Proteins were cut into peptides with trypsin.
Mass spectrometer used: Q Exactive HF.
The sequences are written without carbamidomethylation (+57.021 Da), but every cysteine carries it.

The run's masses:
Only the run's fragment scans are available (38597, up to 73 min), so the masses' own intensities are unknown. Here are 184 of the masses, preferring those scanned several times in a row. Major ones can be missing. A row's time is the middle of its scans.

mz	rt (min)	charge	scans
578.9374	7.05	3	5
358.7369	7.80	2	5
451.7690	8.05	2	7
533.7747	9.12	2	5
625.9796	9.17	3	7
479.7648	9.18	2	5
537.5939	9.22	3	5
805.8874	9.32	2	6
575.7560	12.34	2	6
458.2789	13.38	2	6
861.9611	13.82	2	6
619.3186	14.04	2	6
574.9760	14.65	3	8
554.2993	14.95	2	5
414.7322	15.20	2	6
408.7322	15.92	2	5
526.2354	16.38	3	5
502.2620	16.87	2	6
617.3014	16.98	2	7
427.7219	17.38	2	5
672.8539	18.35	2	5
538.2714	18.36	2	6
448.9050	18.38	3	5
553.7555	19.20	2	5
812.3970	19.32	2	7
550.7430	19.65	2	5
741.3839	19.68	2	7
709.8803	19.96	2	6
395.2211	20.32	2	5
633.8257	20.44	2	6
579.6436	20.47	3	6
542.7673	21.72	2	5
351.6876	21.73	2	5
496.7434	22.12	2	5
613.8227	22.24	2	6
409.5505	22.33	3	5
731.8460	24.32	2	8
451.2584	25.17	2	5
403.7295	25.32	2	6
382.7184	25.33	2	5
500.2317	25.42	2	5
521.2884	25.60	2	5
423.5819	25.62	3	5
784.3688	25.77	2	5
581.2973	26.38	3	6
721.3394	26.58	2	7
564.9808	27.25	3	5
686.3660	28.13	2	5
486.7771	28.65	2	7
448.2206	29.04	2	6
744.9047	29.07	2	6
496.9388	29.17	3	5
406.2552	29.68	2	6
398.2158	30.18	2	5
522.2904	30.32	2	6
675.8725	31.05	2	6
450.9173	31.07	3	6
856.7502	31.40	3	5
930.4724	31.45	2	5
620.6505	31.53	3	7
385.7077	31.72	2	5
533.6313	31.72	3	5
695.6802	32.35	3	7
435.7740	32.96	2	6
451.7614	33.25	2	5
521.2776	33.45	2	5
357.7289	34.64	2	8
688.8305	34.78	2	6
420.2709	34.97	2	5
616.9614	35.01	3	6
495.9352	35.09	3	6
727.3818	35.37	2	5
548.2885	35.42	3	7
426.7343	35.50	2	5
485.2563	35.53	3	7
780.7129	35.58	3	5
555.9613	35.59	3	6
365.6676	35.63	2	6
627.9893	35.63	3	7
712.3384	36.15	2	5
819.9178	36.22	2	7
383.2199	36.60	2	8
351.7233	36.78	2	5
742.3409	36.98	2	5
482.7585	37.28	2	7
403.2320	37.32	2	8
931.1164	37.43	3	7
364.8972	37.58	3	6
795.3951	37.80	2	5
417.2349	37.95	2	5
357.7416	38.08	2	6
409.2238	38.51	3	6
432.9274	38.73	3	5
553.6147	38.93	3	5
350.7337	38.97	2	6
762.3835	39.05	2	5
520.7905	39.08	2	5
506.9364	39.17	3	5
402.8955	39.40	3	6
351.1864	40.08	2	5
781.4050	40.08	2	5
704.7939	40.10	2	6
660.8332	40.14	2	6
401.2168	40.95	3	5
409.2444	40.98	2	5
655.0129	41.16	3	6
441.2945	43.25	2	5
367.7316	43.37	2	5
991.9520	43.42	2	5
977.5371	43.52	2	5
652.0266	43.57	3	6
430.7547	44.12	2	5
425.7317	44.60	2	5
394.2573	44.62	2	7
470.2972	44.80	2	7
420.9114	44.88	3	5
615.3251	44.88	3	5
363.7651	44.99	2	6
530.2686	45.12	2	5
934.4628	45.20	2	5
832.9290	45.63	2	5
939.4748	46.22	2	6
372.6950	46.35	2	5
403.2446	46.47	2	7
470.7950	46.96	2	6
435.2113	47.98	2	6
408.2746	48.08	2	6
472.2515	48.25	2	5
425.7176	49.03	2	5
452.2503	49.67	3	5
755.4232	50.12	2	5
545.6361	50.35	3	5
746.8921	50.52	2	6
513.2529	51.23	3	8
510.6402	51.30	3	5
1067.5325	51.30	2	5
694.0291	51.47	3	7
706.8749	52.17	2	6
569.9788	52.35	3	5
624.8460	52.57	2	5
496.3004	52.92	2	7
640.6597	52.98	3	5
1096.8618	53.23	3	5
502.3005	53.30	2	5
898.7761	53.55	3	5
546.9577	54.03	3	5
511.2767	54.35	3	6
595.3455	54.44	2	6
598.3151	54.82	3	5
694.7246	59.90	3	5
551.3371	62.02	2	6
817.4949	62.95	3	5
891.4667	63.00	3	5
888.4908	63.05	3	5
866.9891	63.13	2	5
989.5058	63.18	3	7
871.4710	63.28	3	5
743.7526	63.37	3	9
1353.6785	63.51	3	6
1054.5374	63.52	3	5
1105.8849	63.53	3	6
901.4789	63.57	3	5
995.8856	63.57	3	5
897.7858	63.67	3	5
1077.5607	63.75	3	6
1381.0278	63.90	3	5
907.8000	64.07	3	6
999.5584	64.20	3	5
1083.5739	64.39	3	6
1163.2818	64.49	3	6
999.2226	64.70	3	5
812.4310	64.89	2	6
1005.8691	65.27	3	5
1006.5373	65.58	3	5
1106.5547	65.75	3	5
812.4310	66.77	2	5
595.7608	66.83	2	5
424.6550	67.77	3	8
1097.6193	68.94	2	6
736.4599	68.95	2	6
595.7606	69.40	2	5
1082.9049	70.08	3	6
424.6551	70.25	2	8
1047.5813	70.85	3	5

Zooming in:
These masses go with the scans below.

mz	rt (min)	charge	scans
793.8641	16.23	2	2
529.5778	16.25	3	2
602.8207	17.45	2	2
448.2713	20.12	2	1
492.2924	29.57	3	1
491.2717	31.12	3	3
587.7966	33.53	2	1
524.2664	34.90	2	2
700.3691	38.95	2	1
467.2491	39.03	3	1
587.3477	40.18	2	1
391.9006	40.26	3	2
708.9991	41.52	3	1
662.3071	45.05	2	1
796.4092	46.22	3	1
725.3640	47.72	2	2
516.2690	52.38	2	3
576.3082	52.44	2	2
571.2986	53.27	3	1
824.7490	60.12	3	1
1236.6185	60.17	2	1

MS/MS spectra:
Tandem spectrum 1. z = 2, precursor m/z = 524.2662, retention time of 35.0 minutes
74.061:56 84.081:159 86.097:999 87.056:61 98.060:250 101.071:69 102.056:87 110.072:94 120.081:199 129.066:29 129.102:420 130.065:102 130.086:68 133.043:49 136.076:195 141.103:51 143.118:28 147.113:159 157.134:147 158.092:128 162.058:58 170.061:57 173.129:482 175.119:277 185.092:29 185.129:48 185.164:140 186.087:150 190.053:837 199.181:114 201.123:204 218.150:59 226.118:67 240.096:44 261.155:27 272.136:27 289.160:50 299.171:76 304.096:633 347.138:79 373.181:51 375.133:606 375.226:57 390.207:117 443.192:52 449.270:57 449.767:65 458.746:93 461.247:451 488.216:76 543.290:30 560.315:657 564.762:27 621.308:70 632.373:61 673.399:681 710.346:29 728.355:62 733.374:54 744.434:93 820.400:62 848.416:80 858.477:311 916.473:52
Proposed sequence: [+42.0106]-M[+15.9949]NALIWNK (secure)
Labelled peaks: Imm-K-17 at 84.081; Imm-L/I at 86.097; Imm-N at 87.056; y1-18 at 129.102; y1-17 at 130.086; y1 at 147.113; int(AL-28) at 157.134; int(NA-28) at 158.092; a1 at 162.058; int(AL) at 185.129; int(NA) at 186.087; b1 at 190.053; b2-64 at 240.096; y2 at 261.155; int(NAL) at 299.171; b2 at 304.096; a3 at 347.138; b3 at 375.133; b4 at 488.216; y4-17 at 543.290; y4 at 560.315; y5 at 673.399; y6 at 744.434; y7 at 858.477

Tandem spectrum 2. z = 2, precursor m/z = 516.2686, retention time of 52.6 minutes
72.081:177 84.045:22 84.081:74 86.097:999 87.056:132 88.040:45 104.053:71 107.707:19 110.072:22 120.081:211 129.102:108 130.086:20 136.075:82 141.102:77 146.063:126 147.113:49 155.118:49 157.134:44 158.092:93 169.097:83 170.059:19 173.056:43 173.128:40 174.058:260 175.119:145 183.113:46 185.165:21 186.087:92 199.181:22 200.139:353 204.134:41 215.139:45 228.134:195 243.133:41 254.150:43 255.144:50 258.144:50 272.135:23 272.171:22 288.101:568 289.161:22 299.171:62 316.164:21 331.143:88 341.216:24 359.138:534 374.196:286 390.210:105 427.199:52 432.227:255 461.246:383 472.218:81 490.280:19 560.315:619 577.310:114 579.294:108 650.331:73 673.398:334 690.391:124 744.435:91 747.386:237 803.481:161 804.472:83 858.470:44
Compared with scan 1, the neutral mass is about 16.00 Da lighter. Shared peaks include that scan's y1, y4, y5, y6 and y7. Moved by the same mass: scan 1's b1 to 174.058, b2 to 288.101, b3 to 359.138, b4 to 472.218.
Proposed sequence: [+42.0106]-MNALIWNK (probable)
Labelled peaks: Imm-K-17 at 84.081; Imm-L/I at 86.097; Imm-N at 87.056; Imm-M at 104.053; y1-18 at 129.102; y1-17 at 130.086; a1 at 146.063; y1 at 147.113; int(NA-28) at 158.092; b1 at 174.058; int(NA) at 186.087; b2 at 288.101; int(NAL) at 299.171; a3 at 331.143; b3 at 359.138; b4 at 472.218; y4 at 560.315; y5 at 673.398; y6 at 744.435; y7 at 858.470

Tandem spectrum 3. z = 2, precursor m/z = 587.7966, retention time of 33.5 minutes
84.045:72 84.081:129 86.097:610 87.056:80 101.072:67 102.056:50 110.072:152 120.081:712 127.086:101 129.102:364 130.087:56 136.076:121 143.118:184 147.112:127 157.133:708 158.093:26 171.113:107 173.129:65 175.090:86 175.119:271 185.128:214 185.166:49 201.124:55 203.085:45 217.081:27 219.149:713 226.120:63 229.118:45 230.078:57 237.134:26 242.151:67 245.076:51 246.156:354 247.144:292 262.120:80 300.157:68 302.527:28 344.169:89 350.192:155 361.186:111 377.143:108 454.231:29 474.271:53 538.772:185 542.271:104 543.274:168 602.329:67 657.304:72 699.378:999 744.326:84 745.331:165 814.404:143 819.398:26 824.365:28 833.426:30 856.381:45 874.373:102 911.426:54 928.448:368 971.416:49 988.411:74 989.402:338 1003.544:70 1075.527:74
Proposed sequence: VFNDPQLDAR (secure)
Labelled peaks: Imm-Q-17 at 84.045; Imm-L/I at 86.097; Imm-N at 87.056; Imm-Q at 101.072; Imm-F at 120.081; y1-17 at 158.093; y1 at 175.119; int(LD-28) at 201.124; a2 at 219.149; int(PQ) at 226.120; int(LD) at 229.118; int(ND) at 230.078; int(QL) at 242.151; y2 at 246.156; b2 at 247.144; int(FN) at 262.120; int(LDA) at 300.157; y6(2+) at 350.192; b3 at 361.186; int(FND) at 377.143; int(DPQL) at 454.231; y4 at 474.271; y5 at 602.329; y6 at 699.378; b7 at 814.404; b8-18 at 911.426; y8 at 928.448; y9 at 1075.527

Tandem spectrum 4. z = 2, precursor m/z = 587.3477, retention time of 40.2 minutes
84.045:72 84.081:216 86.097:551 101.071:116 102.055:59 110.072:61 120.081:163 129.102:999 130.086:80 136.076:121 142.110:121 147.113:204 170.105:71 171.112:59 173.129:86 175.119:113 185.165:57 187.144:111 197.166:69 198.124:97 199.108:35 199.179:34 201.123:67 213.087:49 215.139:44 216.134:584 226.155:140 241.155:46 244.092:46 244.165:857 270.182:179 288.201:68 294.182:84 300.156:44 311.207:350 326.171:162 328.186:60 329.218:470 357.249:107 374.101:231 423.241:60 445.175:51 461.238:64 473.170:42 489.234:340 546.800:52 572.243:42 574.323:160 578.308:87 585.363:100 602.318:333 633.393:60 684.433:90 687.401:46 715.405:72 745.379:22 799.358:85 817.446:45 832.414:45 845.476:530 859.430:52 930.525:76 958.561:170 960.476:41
Proposed sequence: SKLPDIYIPK (secure)
Labelled peaks: Imm-K-17 at 84.081; Imm-L/I at 86.097; y1-18 at 129.102; y1-17 at 130.086; Imm-Y at 136.076; y1 at 147.113; b2-18 at 198.124; b2-17 at 199.108; int(PD) at 213.087; b2 at 216.134; y2-18 at 226.155; y2 at 244.165; b3-18 at 311.207; int(LPD) at 326.171; b3 at 329.218; y3 at 357.249; y7(2+) at 423.241; int(PDIY) at 489.234; int(PDIYI) at 602.318; y5 at 633.393; b7 at 817.446; y7 at 845.476; b8 at 930.525; y8 at 958.561

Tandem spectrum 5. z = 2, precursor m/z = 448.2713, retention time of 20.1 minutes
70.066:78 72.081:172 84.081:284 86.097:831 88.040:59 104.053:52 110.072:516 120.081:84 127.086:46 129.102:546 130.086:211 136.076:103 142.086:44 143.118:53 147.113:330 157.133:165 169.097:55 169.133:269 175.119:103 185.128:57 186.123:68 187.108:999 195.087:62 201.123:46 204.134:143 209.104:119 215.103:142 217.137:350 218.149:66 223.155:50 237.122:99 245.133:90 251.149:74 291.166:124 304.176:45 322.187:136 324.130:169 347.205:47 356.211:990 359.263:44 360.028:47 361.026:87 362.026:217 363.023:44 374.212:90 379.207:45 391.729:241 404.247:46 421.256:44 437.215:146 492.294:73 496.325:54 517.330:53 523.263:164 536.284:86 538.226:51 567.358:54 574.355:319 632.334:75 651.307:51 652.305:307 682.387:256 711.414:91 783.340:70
Proposed sequence: LAHGLLSGK (probable)
Labelled peaks: Imm-K-17 at 84.081; Imm-L/I at 86.097; Imm-H at 110.072; y1-18 at 129.102; y1-17 at 130.086; y1 at 147.113; a2 at 157.133; b2 at 185.128; y2-18 at 186.123; y2-17 at 187.108; int(HG) at 195.087; int(LS) at 201.123; y2 at 204.134; int(AH) at 209.104; y3 at 291.166; b3-18 at 304.176; b3 at 322.187; y7-18(2+) at 347.205; y7(2+) at 356.211; b4 at 379.207; y8(2+) at 391.729; y4 at 404.247; int(HGLL) at 421.256; b5 at 492.294; y5 at 517.330; y6 at 574.355; y7 at 711.414

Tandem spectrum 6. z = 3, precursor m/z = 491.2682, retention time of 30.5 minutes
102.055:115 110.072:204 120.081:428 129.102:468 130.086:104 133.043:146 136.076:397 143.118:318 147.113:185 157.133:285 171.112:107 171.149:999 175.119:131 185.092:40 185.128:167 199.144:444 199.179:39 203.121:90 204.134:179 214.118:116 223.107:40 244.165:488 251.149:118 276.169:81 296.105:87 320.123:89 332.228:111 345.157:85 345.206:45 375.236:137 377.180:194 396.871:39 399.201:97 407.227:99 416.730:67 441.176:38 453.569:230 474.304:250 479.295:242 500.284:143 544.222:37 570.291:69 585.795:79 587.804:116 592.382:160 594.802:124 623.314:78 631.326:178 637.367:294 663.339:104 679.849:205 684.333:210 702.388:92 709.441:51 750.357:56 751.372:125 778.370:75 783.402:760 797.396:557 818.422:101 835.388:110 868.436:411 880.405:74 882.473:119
Proposed sequence: GLLHSDQELFKGK (secure)
Labelled peaks: Imm-E at 102.055; Imm-H at 110.072; Imm-F at 120.081; y1-18 at 129.102; y1-17 at 130.086; a2 at 143.118; y1 at 147.113; b2 at 171.112; y2 at 204.134; y3 at 332.228; y10(3+) at 396.871; y7-17(2+) at 416.730; y4 at 479.295; y10-18(2+) at 585.795; y5 at 592.382; y10(2+) at 594.802; b6 at 623.314; b12(2+) at 663.339; b7 at 751.372; b8 at 880.405
Further peaks fit a co-eluting peptide: IACYVTVR (2+), giving y1 at 175.119; b2 at 185.128; b3 at 345.157; y3 at 375.236; y4 at 474.304; y5 at 637.367; y6 at 797.396; y7 at 868.436

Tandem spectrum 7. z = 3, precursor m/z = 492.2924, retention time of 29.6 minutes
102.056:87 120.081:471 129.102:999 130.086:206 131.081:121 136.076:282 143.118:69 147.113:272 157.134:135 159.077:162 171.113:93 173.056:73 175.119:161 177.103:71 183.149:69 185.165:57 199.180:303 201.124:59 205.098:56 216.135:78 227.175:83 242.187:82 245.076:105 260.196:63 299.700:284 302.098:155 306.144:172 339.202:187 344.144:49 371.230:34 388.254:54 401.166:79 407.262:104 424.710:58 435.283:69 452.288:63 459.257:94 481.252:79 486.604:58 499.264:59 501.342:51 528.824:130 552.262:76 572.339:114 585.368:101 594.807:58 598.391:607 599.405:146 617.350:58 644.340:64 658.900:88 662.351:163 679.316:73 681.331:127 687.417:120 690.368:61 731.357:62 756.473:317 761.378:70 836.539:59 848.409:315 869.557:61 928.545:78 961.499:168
Proposed sequence: TGFLKDSKPIQLK (secure)
Labelled peaks: Imm-F at 120.081; y1-18 at 129.102; y1-17 at 130.086; a2 at 131.081; y1 at 147.113; b2 at 159.077; y2-18 at 242.187; y2 at 260.196; y5(2+) at 299.700; b3 at 306.144; int(PIQ) at 339.202; y3-17 at 371.230; y3 at 388.254; y7(2+) at 407.262; int(PIQL) at 452.288; int(KDSK) at 459.257; y4 at 501.342; y9(2+) at 528.824; y10(2+) at 585.368; y5 at 598.391; b6-18 at 644.340; y11(2+) at 658.900; b6 at 662.351; y12(2+) at 687.417; y8 at 928.545

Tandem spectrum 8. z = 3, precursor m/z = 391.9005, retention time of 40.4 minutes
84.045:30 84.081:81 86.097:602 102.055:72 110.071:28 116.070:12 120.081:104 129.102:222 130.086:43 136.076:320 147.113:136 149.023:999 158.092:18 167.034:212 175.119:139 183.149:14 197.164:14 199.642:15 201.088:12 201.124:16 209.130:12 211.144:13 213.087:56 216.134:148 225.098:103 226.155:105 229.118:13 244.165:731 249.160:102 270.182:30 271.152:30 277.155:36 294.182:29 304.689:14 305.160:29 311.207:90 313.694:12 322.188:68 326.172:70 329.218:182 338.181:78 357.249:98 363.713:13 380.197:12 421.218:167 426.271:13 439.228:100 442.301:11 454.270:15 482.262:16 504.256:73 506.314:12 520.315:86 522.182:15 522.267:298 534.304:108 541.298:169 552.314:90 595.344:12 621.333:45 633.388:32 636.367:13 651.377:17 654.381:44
Same neutral mass as scan 4, at another charge and at about the same time. Shared peaks include scan 4's b2, b3, y1, y2 and y3.
Proposed sequence: SKLPDIYIPK (secure)
Labelled peaks: Imm-K-17 at 84.081; Imm-L/I at 86.097; y1-18 at 129.102; y1-17 at 130.086; Imm-Y at 136.076; y1 at 147.113; int(LP-28) at 183.149; int(DI-28) at 201.124; int(LP) at 211.144; int(PD) at 213.087; b2 at 216.134; y2-18 at 226.155; int(DI) at 229.118; y2 at 244.165; int(IY-28) at 249.160; b5(2+) at 271.152; int(IY) at 277.155; b3-18 at 311.207; int(LPD) at 326.172; b3 at 329.218; y3 at 357.249; b4 at 426.271; y4 at 520.315; b5 at 541.298; b6-18 at 636.367; b6 at 654.381

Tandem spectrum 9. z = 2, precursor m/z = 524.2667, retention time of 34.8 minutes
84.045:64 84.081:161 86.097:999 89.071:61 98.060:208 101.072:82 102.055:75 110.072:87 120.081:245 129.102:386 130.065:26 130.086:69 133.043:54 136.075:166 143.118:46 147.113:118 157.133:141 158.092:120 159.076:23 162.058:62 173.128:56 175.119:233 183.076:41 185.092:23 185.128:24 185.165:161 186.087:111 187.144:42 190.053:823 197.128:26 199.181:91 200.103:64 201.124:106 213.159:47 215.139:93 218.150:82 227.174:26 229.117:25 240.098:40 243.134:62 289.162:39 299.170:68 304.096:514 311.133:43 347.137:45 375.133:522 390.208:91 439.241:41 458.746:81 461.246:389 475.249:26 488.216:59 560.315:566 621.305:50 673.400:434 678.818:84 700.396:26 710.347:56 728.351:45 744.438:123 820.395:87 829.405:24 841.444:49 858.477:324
The same precursor as scan 1 and at about the same time. Recurring here: scan 1's b2, b3, b4, y1, y4, y5, y6 and y7.
Proposed sequence: [+42.0106]-M[+15.9949]NALIWNK (probable)
Labelled peaks: Imm-K-17 at 84.081; Imm-L/I at 86.097; y1-18 at 129.102; y1-17 at 130.086; y1 at 147.113; int(AL-28) at 157.133; int(NA-28) at 158.092; a1 at 162.058; int(AL) at 185.128; int(NA) at 186.087; b1 at 190.053; int(LI-28) at 199.181; int(LI) at 227.174; b2-64 at 240.098; int(NAL) at 299.170; b2 at 304.096; b3-64 at 311.133; a3 at 347.137; b3 at 375.133; b4 at 488.216; y4 at 560.315; y5 at 673.400; y6 at 744.438; y7-17 at 841.444; y7 at 858.477

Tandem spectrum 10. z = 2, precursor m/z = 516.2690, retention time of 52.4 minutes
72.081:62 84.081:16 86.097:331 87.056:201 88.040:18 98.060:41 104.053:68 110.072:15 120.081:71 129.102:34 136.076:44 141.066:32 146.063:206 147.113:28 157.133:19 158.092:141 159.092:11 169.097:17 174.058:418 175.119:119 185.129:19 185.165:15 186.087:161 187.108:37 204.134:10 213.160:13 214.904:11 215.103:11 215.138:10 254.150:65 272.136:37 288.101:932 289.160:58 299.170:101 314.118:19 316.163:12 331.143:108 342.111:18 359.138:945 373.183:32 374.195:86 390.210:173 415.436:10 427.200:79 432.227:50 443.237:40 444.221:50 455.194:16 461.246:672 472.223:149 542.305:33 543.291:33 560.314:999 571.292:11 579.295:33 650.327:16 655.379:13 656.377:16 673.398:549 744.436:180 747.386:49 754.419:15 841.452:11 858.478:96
Same precursor as scan 2 and at about the same time. The peaks in common include that scan's b2, b3, b4, y1, y4, y5, y6 and y7.
Proposed sequence: [+42.0106]-MNALIWNK (probable)
Labelled peaks: Imm-K-17 at 84.081; Imm-L/I at 86.097; Imm-N at 87.056; Imm-M at 104.053; y1-18 at 129.102; a1 at 146.063; y1 at 147.113; int(AL-28) at 157.133; int(NA-28) at 158.092; Imm-W at 159.092; b1 at 174.058; int(AL) at 185.129; int(NA) at 186.087; b2 at 288.101; int(NAL) at 299.170; a3 at 331.143; b3-17 at 342.111; b3 at 359.138; b4-17 at 455.194; b4 at 472.223; y4-18 at 542.305; y4-17 at 543.291; y4 at 560.314; y5-17 at 656.377; y5 at 673.398; y6 at 744.436; y7-17 at 841.452; y7 at 858.478

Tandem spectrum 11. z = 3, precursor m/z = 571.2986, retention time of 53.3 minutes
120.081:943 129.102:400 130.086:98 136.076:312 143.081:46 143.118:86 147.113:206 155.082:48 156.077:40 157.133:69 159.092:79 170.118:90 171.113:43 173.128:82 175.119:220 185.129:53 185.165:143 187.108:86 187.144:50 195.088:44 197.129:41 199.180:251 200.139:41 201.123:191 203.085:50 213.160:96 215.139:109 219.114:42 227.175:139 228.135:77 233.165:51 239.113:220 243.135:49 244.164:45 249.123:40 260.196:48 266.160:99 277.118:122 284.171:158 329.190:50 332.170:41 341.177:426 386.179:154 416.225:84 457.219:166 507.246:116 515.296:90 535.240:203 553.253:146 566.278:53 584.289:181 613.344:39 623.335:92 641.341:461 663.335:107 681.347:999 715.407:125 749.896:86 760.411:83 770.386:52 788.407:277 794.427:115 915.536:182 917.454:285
Proposed sequence: THFALAFELPGGWHK as its M+1 isotope (secure)
Labelled peaks: Imm-F at 120.081; y1-18 at 129.102; y1-17 at 130.086; y1 at 147.113; int(PG) at 155.082; int(AL-28) at 157.133; Imm-W at 159.092; int(AL) at 185.129; int(EL-28) at 215.139; int(FA) at 219.114; b2 at 239.113; int(EL) at 243.135; int(FE-28) at 249.123; y2-18 at 266.160; int(FE) at 277.118; y2 at 284.171; y6(2+) at 341.177; b3 at 386.179; b4 at 457.219; int(PGGWH) at 535.240; y5 at 584.289; a6 at 613.344; b6-18 at 623.335; b6 at 641.341; y6 at 681.347; a7 at 760.411; b7 at 788.407; y7 at 794.427; b8 at 917.454

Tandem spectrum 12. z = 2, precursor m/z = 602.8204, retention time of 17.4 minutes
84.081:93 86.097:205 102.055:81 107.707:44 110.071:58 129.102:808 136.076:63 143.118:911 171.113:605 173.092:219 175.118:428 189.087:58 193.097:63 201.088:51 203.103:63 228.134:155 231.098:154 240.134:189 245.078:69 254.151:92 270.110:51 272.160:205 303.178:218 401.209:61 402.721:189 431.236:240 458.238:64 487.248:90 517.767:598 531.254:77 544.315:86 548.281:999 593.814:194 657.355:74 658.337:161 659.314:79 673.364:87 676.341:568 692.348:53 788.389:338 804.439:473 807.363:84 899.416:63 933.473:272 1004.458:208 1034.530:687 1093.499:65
Proposed sequence: no reliable match

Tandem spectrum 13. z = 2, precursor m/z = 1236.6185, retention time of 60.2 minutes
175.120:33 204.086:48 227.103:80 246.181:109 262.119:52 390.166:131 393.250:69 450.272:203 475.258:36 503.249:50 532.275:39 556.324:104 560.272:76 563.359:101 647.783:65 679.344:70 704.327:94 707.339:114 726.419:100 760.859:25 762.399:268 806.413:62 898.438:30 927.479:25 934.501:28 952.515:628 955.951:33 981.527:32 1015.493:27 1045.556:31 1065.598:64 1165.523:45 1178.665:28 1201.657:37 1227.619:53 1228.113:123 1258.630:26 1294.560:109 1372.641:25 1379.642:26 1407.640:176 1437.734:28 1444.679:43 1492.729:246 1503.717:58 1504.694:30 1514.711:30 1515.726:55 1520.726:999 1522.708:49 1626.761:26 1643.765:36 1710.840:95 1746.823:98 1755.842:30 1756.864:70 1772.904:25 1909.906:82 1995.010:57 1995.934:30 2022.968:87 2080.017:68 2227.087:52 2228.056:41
Proposed sequence: RVFIMDNCEELIPEYLGFVK (secure)
Labelled peaks: int(PE) at 227.103; y2 at 246.181; int(PEY) at 390.166; y3 at 393.250; y4 at 450.272; int(IPEY) at 503.249; int(PEYLG) at 560.272; y5 at 563.359; b10(2+) at 647.783; b11(2+) at 704.327; int(PEYLGF) at 707.339; y6 at 726.419; b12(2+) at 760.859; b6 at 762.399; y8-18 at 934.501; y8 at 952.515; y9 at 1065.598; b9 at 1165.523; parent-18(2+) at 1227.619; parent-17(2+) at 1228.113; b10 at 1294.560; a11 at 1379.642; b11 at 1407.640; a12 at 1492.729; b12 at 1520.726; y14 at 1710.840; b14 at 1746.823; b16 at 2022.968

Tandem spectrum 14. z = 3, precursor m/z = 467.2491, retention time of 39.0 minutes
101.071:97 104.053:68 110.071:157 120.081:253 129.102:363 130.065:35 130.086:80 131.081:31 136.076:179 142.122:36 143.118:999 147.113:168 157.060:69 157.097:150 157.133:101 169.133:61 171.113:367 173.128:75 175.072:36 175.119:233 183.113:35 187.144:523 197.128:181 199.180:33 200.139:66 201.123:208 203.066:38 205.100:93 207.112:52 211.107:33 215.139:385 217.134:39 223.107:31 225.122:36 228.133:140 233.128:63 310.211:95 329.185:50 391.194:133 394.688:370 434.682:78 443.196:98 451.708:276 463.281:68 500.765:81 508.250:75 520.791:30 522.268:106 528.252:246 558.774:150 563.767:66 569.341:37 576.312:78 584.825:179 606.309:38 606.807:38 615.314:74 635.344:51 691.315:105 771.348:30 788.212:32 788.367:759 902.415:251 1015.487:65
Proposed sequence: no confident match

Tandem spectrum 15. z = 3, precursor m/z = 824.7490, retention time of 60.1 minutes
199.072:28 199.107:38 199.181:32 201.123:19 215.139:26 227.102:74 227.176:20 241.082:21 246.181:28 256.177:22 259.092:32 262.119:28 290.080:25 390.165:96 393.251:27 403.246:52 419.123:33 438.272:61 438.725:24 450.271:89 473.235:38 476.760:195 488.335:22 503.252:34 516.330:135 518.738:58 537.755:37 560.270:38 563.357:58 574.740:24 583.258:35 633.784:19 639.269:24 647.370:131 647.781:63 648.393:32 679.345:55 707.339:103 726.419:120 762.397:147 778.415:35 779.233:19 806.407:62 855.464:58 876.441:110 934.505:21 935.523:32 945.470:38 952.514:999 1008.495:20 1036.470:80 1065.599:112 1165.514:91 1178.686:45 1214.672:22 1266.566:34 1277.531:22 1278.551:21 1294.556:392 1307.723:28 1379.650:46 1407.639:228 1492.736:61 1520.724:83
Same neutral mass as scan 13, at another charge and at about the same time. Recurring here: that scan's b12, y2, y3, y4, y5, y6, y8 and y9.
Proposed sequence: RVFIMDNCEELIPEYLGFVK (secure)
Labelled peaks: int(PE-28) at 199.107; int(LI-28) at 199.181; int(PE) at 227.102; int(LI) at 227.176; int(EE-18) at 241.082; y2 at 246.181; b2 at 256.177; int(EE) at 259.092; int(CE) at 290.080; int(PEY) at 390.165; y3 at 393.251; b3 at 403.246; int(CEE) at 419.123; b7(2+) at 438.725; y4 at 450.271; y8(2+) at 476.760; a4 at 488.335; int(IPEY) at 503.252; b4 at 516.330; b8(2+) at 518.738; int(PEYLG) at 560.270; y5 at 563.357; b9(2+) at 583.258; b10-17(2+) at 639.269; b5 at 647.370; b10(2+) at 647.781; int(PEYLGF) at 707.339; y6 at 726.419; b6 at 762.397; y7 at 855.464; b7 at 876.441; y8-18 at 934.505; y8 at 952.514; b8 at 1036.470; y9 at 1065.599; b9 at 1165.514; y10 at 1178.686; a10 at 1266.566; b10-17 at 1277.531; b10 at 1294.556; y11 at 1307.723; a11 at 1379.650; b11 at 1407.639; a12 at 1492.736; b12 at 1520.724

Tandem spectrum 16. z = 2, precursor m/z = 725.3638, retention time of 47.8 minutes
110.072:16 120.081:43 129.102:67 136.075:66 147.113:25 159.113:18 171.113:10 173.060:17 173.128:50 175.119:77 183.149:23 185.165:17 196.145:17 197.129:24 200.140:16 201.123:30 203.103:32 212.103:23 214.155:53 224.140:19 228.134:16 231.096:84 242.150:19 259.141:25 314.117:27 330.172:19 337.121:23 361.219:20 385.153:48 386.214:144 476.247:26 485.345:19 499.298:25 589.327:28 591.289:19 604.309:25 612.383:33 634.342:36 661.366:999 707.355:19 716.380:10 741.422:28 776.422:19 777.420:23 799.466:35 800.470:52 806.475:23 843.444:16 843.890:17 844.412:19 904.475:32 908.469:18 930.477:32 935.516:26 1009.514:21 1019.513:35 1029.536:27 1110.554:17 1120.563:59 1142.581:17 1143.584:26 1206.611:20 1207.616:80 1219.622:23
Proposed sequence: TEVTDYELIPGGR (secure)
Labelled peaks: Imm-Y at 136.075; y1 at 175.119; a2 at 203.103; int(PGG) at 212.103; b2 at 231.096; y4 at 386.214; y5 at 499.298; y6 at 612.383; y7 at 741.422; y8 at 904.475; y9 at 1019.513; y10 at 1120.563; y11 at 1219.622
Further peaks fit a co-eluting peptide: SIEREINSVNDNPLIDVSR (3+), giving b2 at 201.123; y3 at 361.219; y4 at 476.247; y5 at 589.327; y7 at 799.466; b10 at 1142.581

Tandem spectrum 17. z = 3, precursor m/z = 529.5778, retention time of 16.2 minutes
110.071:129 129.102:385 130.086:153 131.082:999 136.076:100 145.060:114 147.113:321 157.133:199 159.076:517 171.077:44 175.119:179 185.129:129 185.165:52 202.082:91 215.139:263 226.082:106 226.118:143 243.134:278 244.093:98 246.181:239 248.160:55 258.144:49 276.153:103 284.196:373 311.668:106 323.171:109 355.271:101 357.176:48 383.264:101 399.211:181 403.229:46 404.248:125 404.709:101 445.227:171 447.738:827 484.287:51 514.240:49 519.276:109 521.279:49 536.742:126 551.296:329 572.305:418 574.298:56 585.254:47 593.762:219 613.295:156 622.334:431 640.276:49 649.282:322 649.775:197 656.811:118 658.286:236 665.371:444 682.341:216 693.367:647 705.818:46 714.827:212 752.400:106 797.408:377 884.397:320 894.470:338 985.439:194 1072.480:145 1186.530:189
Proposed sequence: SAIENSTSDYDKEK (secure)
Labelled peaks: y1-18 at 129.102; y1-17 at 130.086; a2 at 131.082; Imm-Y at 136.076; y1 at 147.113; b2 at 159.076; y2-18 at 258.144; y2 at 276.153; int(IEN) at 357.176; y3 at 404.248; y4 at 519.276; y9(2+) at 536.742; b6-17 at 585.254; y10(2+) at 593.762; y11-18(2+) at 649.282; y11-17(2+) at 649.775; y11(2+) at 658.286; y5 at 682.341; y12-18(2+) at 705.818; y12(2+) at 714.827; y7 at 884.397; y8 at 985.439; y9 at 1072.480; y10 at 1186.530

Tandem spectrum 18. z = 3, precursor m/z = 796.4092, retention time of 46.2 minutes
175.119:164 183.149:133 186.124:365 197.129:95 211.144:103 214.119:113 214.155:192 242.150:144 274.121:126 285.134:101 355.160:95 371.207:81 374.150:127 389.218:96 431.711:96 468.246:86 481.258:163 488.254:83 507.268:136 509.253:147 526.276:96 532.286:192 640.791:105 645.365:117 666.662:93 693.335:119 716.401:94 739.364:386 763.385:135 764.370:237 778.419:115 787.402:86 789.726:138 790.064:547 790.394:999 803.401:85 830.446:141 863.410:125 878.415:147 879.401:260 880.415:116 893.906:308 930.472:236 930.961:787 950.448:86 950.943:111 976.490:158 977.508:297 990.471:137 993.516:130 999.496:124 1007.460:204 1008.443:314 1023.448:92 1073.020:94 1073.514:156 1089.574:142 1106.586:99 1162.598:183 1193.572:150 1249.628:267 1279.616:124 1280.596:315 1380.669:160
Proposed sequence: [-17.0265]-QLFRPEQLISGKEDAANNFAR (probable)
Labelled peaks: y1 at 175.119; a2 at 197.129; b3-17 at 355.160; int(PEQL) at 468.246; y4 at 507.268; y7 at 763.385; parent-18(3+) at 790.394; y8 at 878.415; y17(2+) at 930.472; b8-18 at 977.508; y9 at 1007.460; y12 at 1279.616

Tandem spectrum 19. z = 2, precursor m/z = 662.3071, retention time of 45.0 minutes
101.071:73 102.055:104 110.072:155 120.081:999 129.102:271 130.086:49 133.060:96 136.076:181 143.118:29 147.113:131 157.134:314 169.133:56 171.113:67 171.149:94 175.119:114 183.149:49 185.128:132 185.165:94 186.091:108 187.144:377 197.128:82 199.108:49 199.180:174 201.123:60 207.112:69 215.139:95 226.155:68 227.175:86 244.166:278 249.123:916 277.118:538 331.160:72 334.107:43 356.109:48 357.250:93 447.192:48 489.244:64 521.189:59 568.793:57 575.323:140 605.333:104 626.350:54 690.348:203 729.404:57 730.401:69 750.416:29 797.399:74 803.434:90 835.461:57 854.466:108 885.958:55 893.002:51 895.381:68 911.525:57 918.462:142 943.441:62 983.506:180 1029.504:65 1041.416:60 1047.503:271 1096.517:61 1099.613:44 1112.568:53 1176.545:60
Proposed sequence: FEEDLDAM[+15.9949]LPK (probable)
Labelled peaks: Imm-E at 102.055; Imm-F at 120.081; y1-18 at 129.102; y1-17 at 130.086; y1 at 147.113; y2-18 at 226.155; y2 at 244.166; a2 at 249.123; b2 at 277.118; int(DAM[+15.9949]) at 334.107; y3 at 357.250; int(LDAM[+15.9949]) at 447.192; b4 at 521.189; y5 at 575.323; y6-64 at 626.350; y6 at 690.348; y7 at 803.434; y8-64 at 854.466; y8 at 918.462; y9-64 at 983.506; y9 at 1047.503; y10 at 1176.545

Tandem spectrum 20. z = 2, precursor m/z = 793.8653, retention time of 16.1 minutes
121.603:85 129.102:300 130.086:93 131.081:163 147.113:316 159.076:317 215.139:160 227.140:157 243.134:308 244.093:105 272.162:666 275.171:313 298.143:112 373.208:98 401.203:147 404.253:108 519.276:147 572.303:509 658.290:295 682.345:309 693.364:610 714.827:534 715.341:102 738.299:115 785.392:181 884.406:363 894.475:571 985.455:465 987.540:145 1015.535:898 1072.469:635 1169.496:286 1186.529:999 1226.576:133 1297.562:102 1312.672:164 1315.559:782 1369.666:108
The same neutral mass as scan 17, at another charge and at about the same time. Shared peaks include scan 17's y4, y5, y7, y8, y9, y10, y11(2+) and y12(2+).
Proposed sequence: SAIENSTSDYDKEK (secure)
Labelled peaks: y1-18 at 129.102; y1-17 at 130.086; a2 at 131.081; y1 at 147.113; b2 at 159.076; int(IE-28) at 215.139; int(IE) at 243.134; int(EN) at 244.093; b3 at 272.162; a4 at 373.208; b4 at 401.203; y3 at 404.253; y4 at 519.276; y11(2+) at 658.290; y5 at 682.345; y12(2+) at 714.827; y7 at 884.406; y8 at 985.455; y9 at 1072.469; y10-17 at 1169.496; y10 at 1186.529; y11-18 at 1297.562; y11 at 1315.559

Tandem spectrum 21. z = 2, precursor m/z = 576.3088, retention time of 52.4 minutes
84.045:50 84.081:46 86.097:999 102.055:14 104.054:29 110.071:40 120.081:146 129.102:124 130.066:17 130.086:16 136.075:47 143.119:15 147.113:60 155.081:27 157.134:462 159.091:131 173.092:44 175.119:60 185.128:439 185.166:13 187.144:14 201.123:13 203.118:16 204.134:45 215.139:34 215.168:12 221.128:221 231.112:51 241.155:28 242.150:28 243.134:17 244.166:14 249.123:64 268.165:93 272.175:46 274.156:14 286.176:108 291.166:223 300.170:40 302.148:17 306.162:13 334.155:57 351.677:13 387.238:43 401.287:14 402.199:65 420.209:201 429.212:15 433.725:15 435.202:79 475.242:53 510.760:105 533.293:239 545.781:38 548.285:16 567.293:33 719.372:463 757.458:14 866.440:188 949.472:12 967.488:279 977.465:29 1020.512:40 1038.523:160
Proposed sequence: IATFWIESGK (secure)
Labelled peaks: Imm-E-18 at 84.045; Imm-K-17 at 84.081; Imm-L/I at 86.097; Imm-E at 102.055; Imm-F at 120.081; y1-18 at 129.102; y1-17 at 130.086; y1 at 147.113; int(AT-18) at 155.081; a2 at 157.134; Imm-W at 159.091; int(AT) at 173.092; b2 at 185.128; y2 at 204.134; int(IE-28) at 215.139; int(TF-28) at 221.128; int(TF-18) at 231.112; int(IE) at 243.134; int(TF) at 249.123; b3-18 at 268.165; int(WI-28) at 272.175; b3 at 286.176; y3 at 291.166; int(WI) at 300.170; int(FW-28) at 306.162; int(FW) at 334.155; y6-17(2+) at 351.677; y4-18 at 402.199; y4 at 420.209; int(WIE) at 429.212; y7(2+) at 433.725; int(TFW) at 435.202; y8-18(2+) at 475.242; y9-18(2+) at 510.760; y5 at 533.293; int(TFWI) at 548.285; y6 at 719.372; y7 at 866.440; y8-18 at 949.472; y8 at 967.488; y9-18 at 1020.512; y9 at 1038.523

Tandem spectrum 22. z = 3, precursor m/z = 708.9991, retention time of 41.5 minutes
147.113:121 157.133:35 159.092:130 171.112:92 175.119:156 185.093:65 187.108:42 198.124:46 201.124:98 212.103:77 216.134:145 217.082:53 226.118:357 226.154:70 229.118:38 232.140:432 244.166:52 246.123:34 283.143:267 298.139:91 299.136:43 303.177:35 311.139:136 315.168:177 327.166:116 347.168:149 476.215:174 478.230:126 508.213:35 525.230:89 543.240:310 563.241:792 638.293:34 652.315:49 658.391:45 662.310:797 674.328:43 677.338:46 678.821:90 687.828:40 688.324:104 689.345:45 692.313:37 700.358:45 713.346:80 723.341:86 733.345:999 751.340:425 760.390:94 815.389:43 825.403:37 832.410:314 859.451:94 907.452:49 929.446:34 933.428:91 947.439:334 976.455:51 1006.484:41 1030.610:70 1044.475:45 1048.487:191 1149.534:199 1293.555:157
Proposed sequence: SKFDSWPQSTN[+0.9840]VAVTEDGR (favoured)
Labelled peaks: Imm-W at 159.092; y1 at 175.119; b2-18 at 198.124; b2 at 216.134; y2 at 232.140; y3 at 347.168; y4 at 476.215; b4 at 478.230; y13-18(2+) at 678.821; y13(2+) at 687.828; b6 at 751.340; y15-18(2+) at 815.389; b15(2+) at 825.403; b17(2+) at 947.439; b8 at 976.455; y11 at 1149.534

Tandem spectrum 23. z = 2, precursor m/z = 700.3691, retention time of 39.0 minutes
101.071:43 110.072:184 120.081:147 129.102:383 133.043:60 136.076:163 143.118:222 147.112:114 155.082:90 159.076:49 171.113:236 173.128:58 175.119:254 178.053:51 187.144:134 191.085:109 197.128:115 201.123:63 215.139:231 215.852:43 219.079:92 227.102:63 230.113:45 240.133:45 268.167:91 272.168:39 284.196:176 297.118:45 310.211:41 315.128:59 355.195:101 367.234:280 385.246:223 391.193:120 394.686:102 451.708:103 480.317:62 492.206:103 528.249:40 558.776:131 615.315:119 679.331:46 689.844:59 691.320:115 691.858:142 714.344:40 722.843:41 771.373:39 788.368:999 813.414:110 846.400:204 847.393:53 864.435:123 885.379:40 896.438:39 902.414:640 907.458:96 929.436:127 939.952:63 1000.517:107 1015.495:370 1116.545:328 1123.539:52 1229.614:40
Proposed sequence: unassigned

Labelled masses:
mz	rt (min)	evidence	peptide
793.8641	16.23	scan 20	SAIENSTSDYDKEK
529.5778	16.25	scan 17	SAIENSTSDYDKEK
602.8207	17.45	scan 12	no label
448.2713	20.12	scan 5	LAHGLLSGK
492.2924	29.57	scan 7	TGFLKDSKPIQLK
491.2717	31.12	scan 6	GLLHSDQELFKGK
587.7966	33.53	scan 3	VFNDPQLDAR
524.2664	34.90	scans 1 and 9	[+42.0106]-M[+15.9949]NALIWNK
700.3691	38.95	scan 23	no label
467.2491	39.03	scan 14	no label
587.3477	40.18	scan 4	SKLPDIYIPK
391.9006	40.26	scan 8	SKLPDIYIPK
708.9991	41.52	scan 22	SKFDSWPQSTN[+0.9840]VAVTEDGR (uncertain)
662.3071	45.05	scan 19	FEEDLDAM[+15.9949]LPK
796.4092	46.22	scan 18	[-17.0265]-QLFRPEQLISGKEDAANNFAR
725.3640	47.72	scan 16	TEVTDYELIPGGR
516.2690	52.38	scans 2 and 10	[+42.0106]-MNALIWNK
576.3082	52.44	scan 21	IATFWIESGK
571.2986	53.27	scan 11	THFALAFELPGGWHK as its M+1 isotope
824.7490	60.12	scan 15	RVFIMDNCEELIPEYLGFVK
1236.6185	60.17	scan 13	RVFIMDNCEELIPEYLGFVK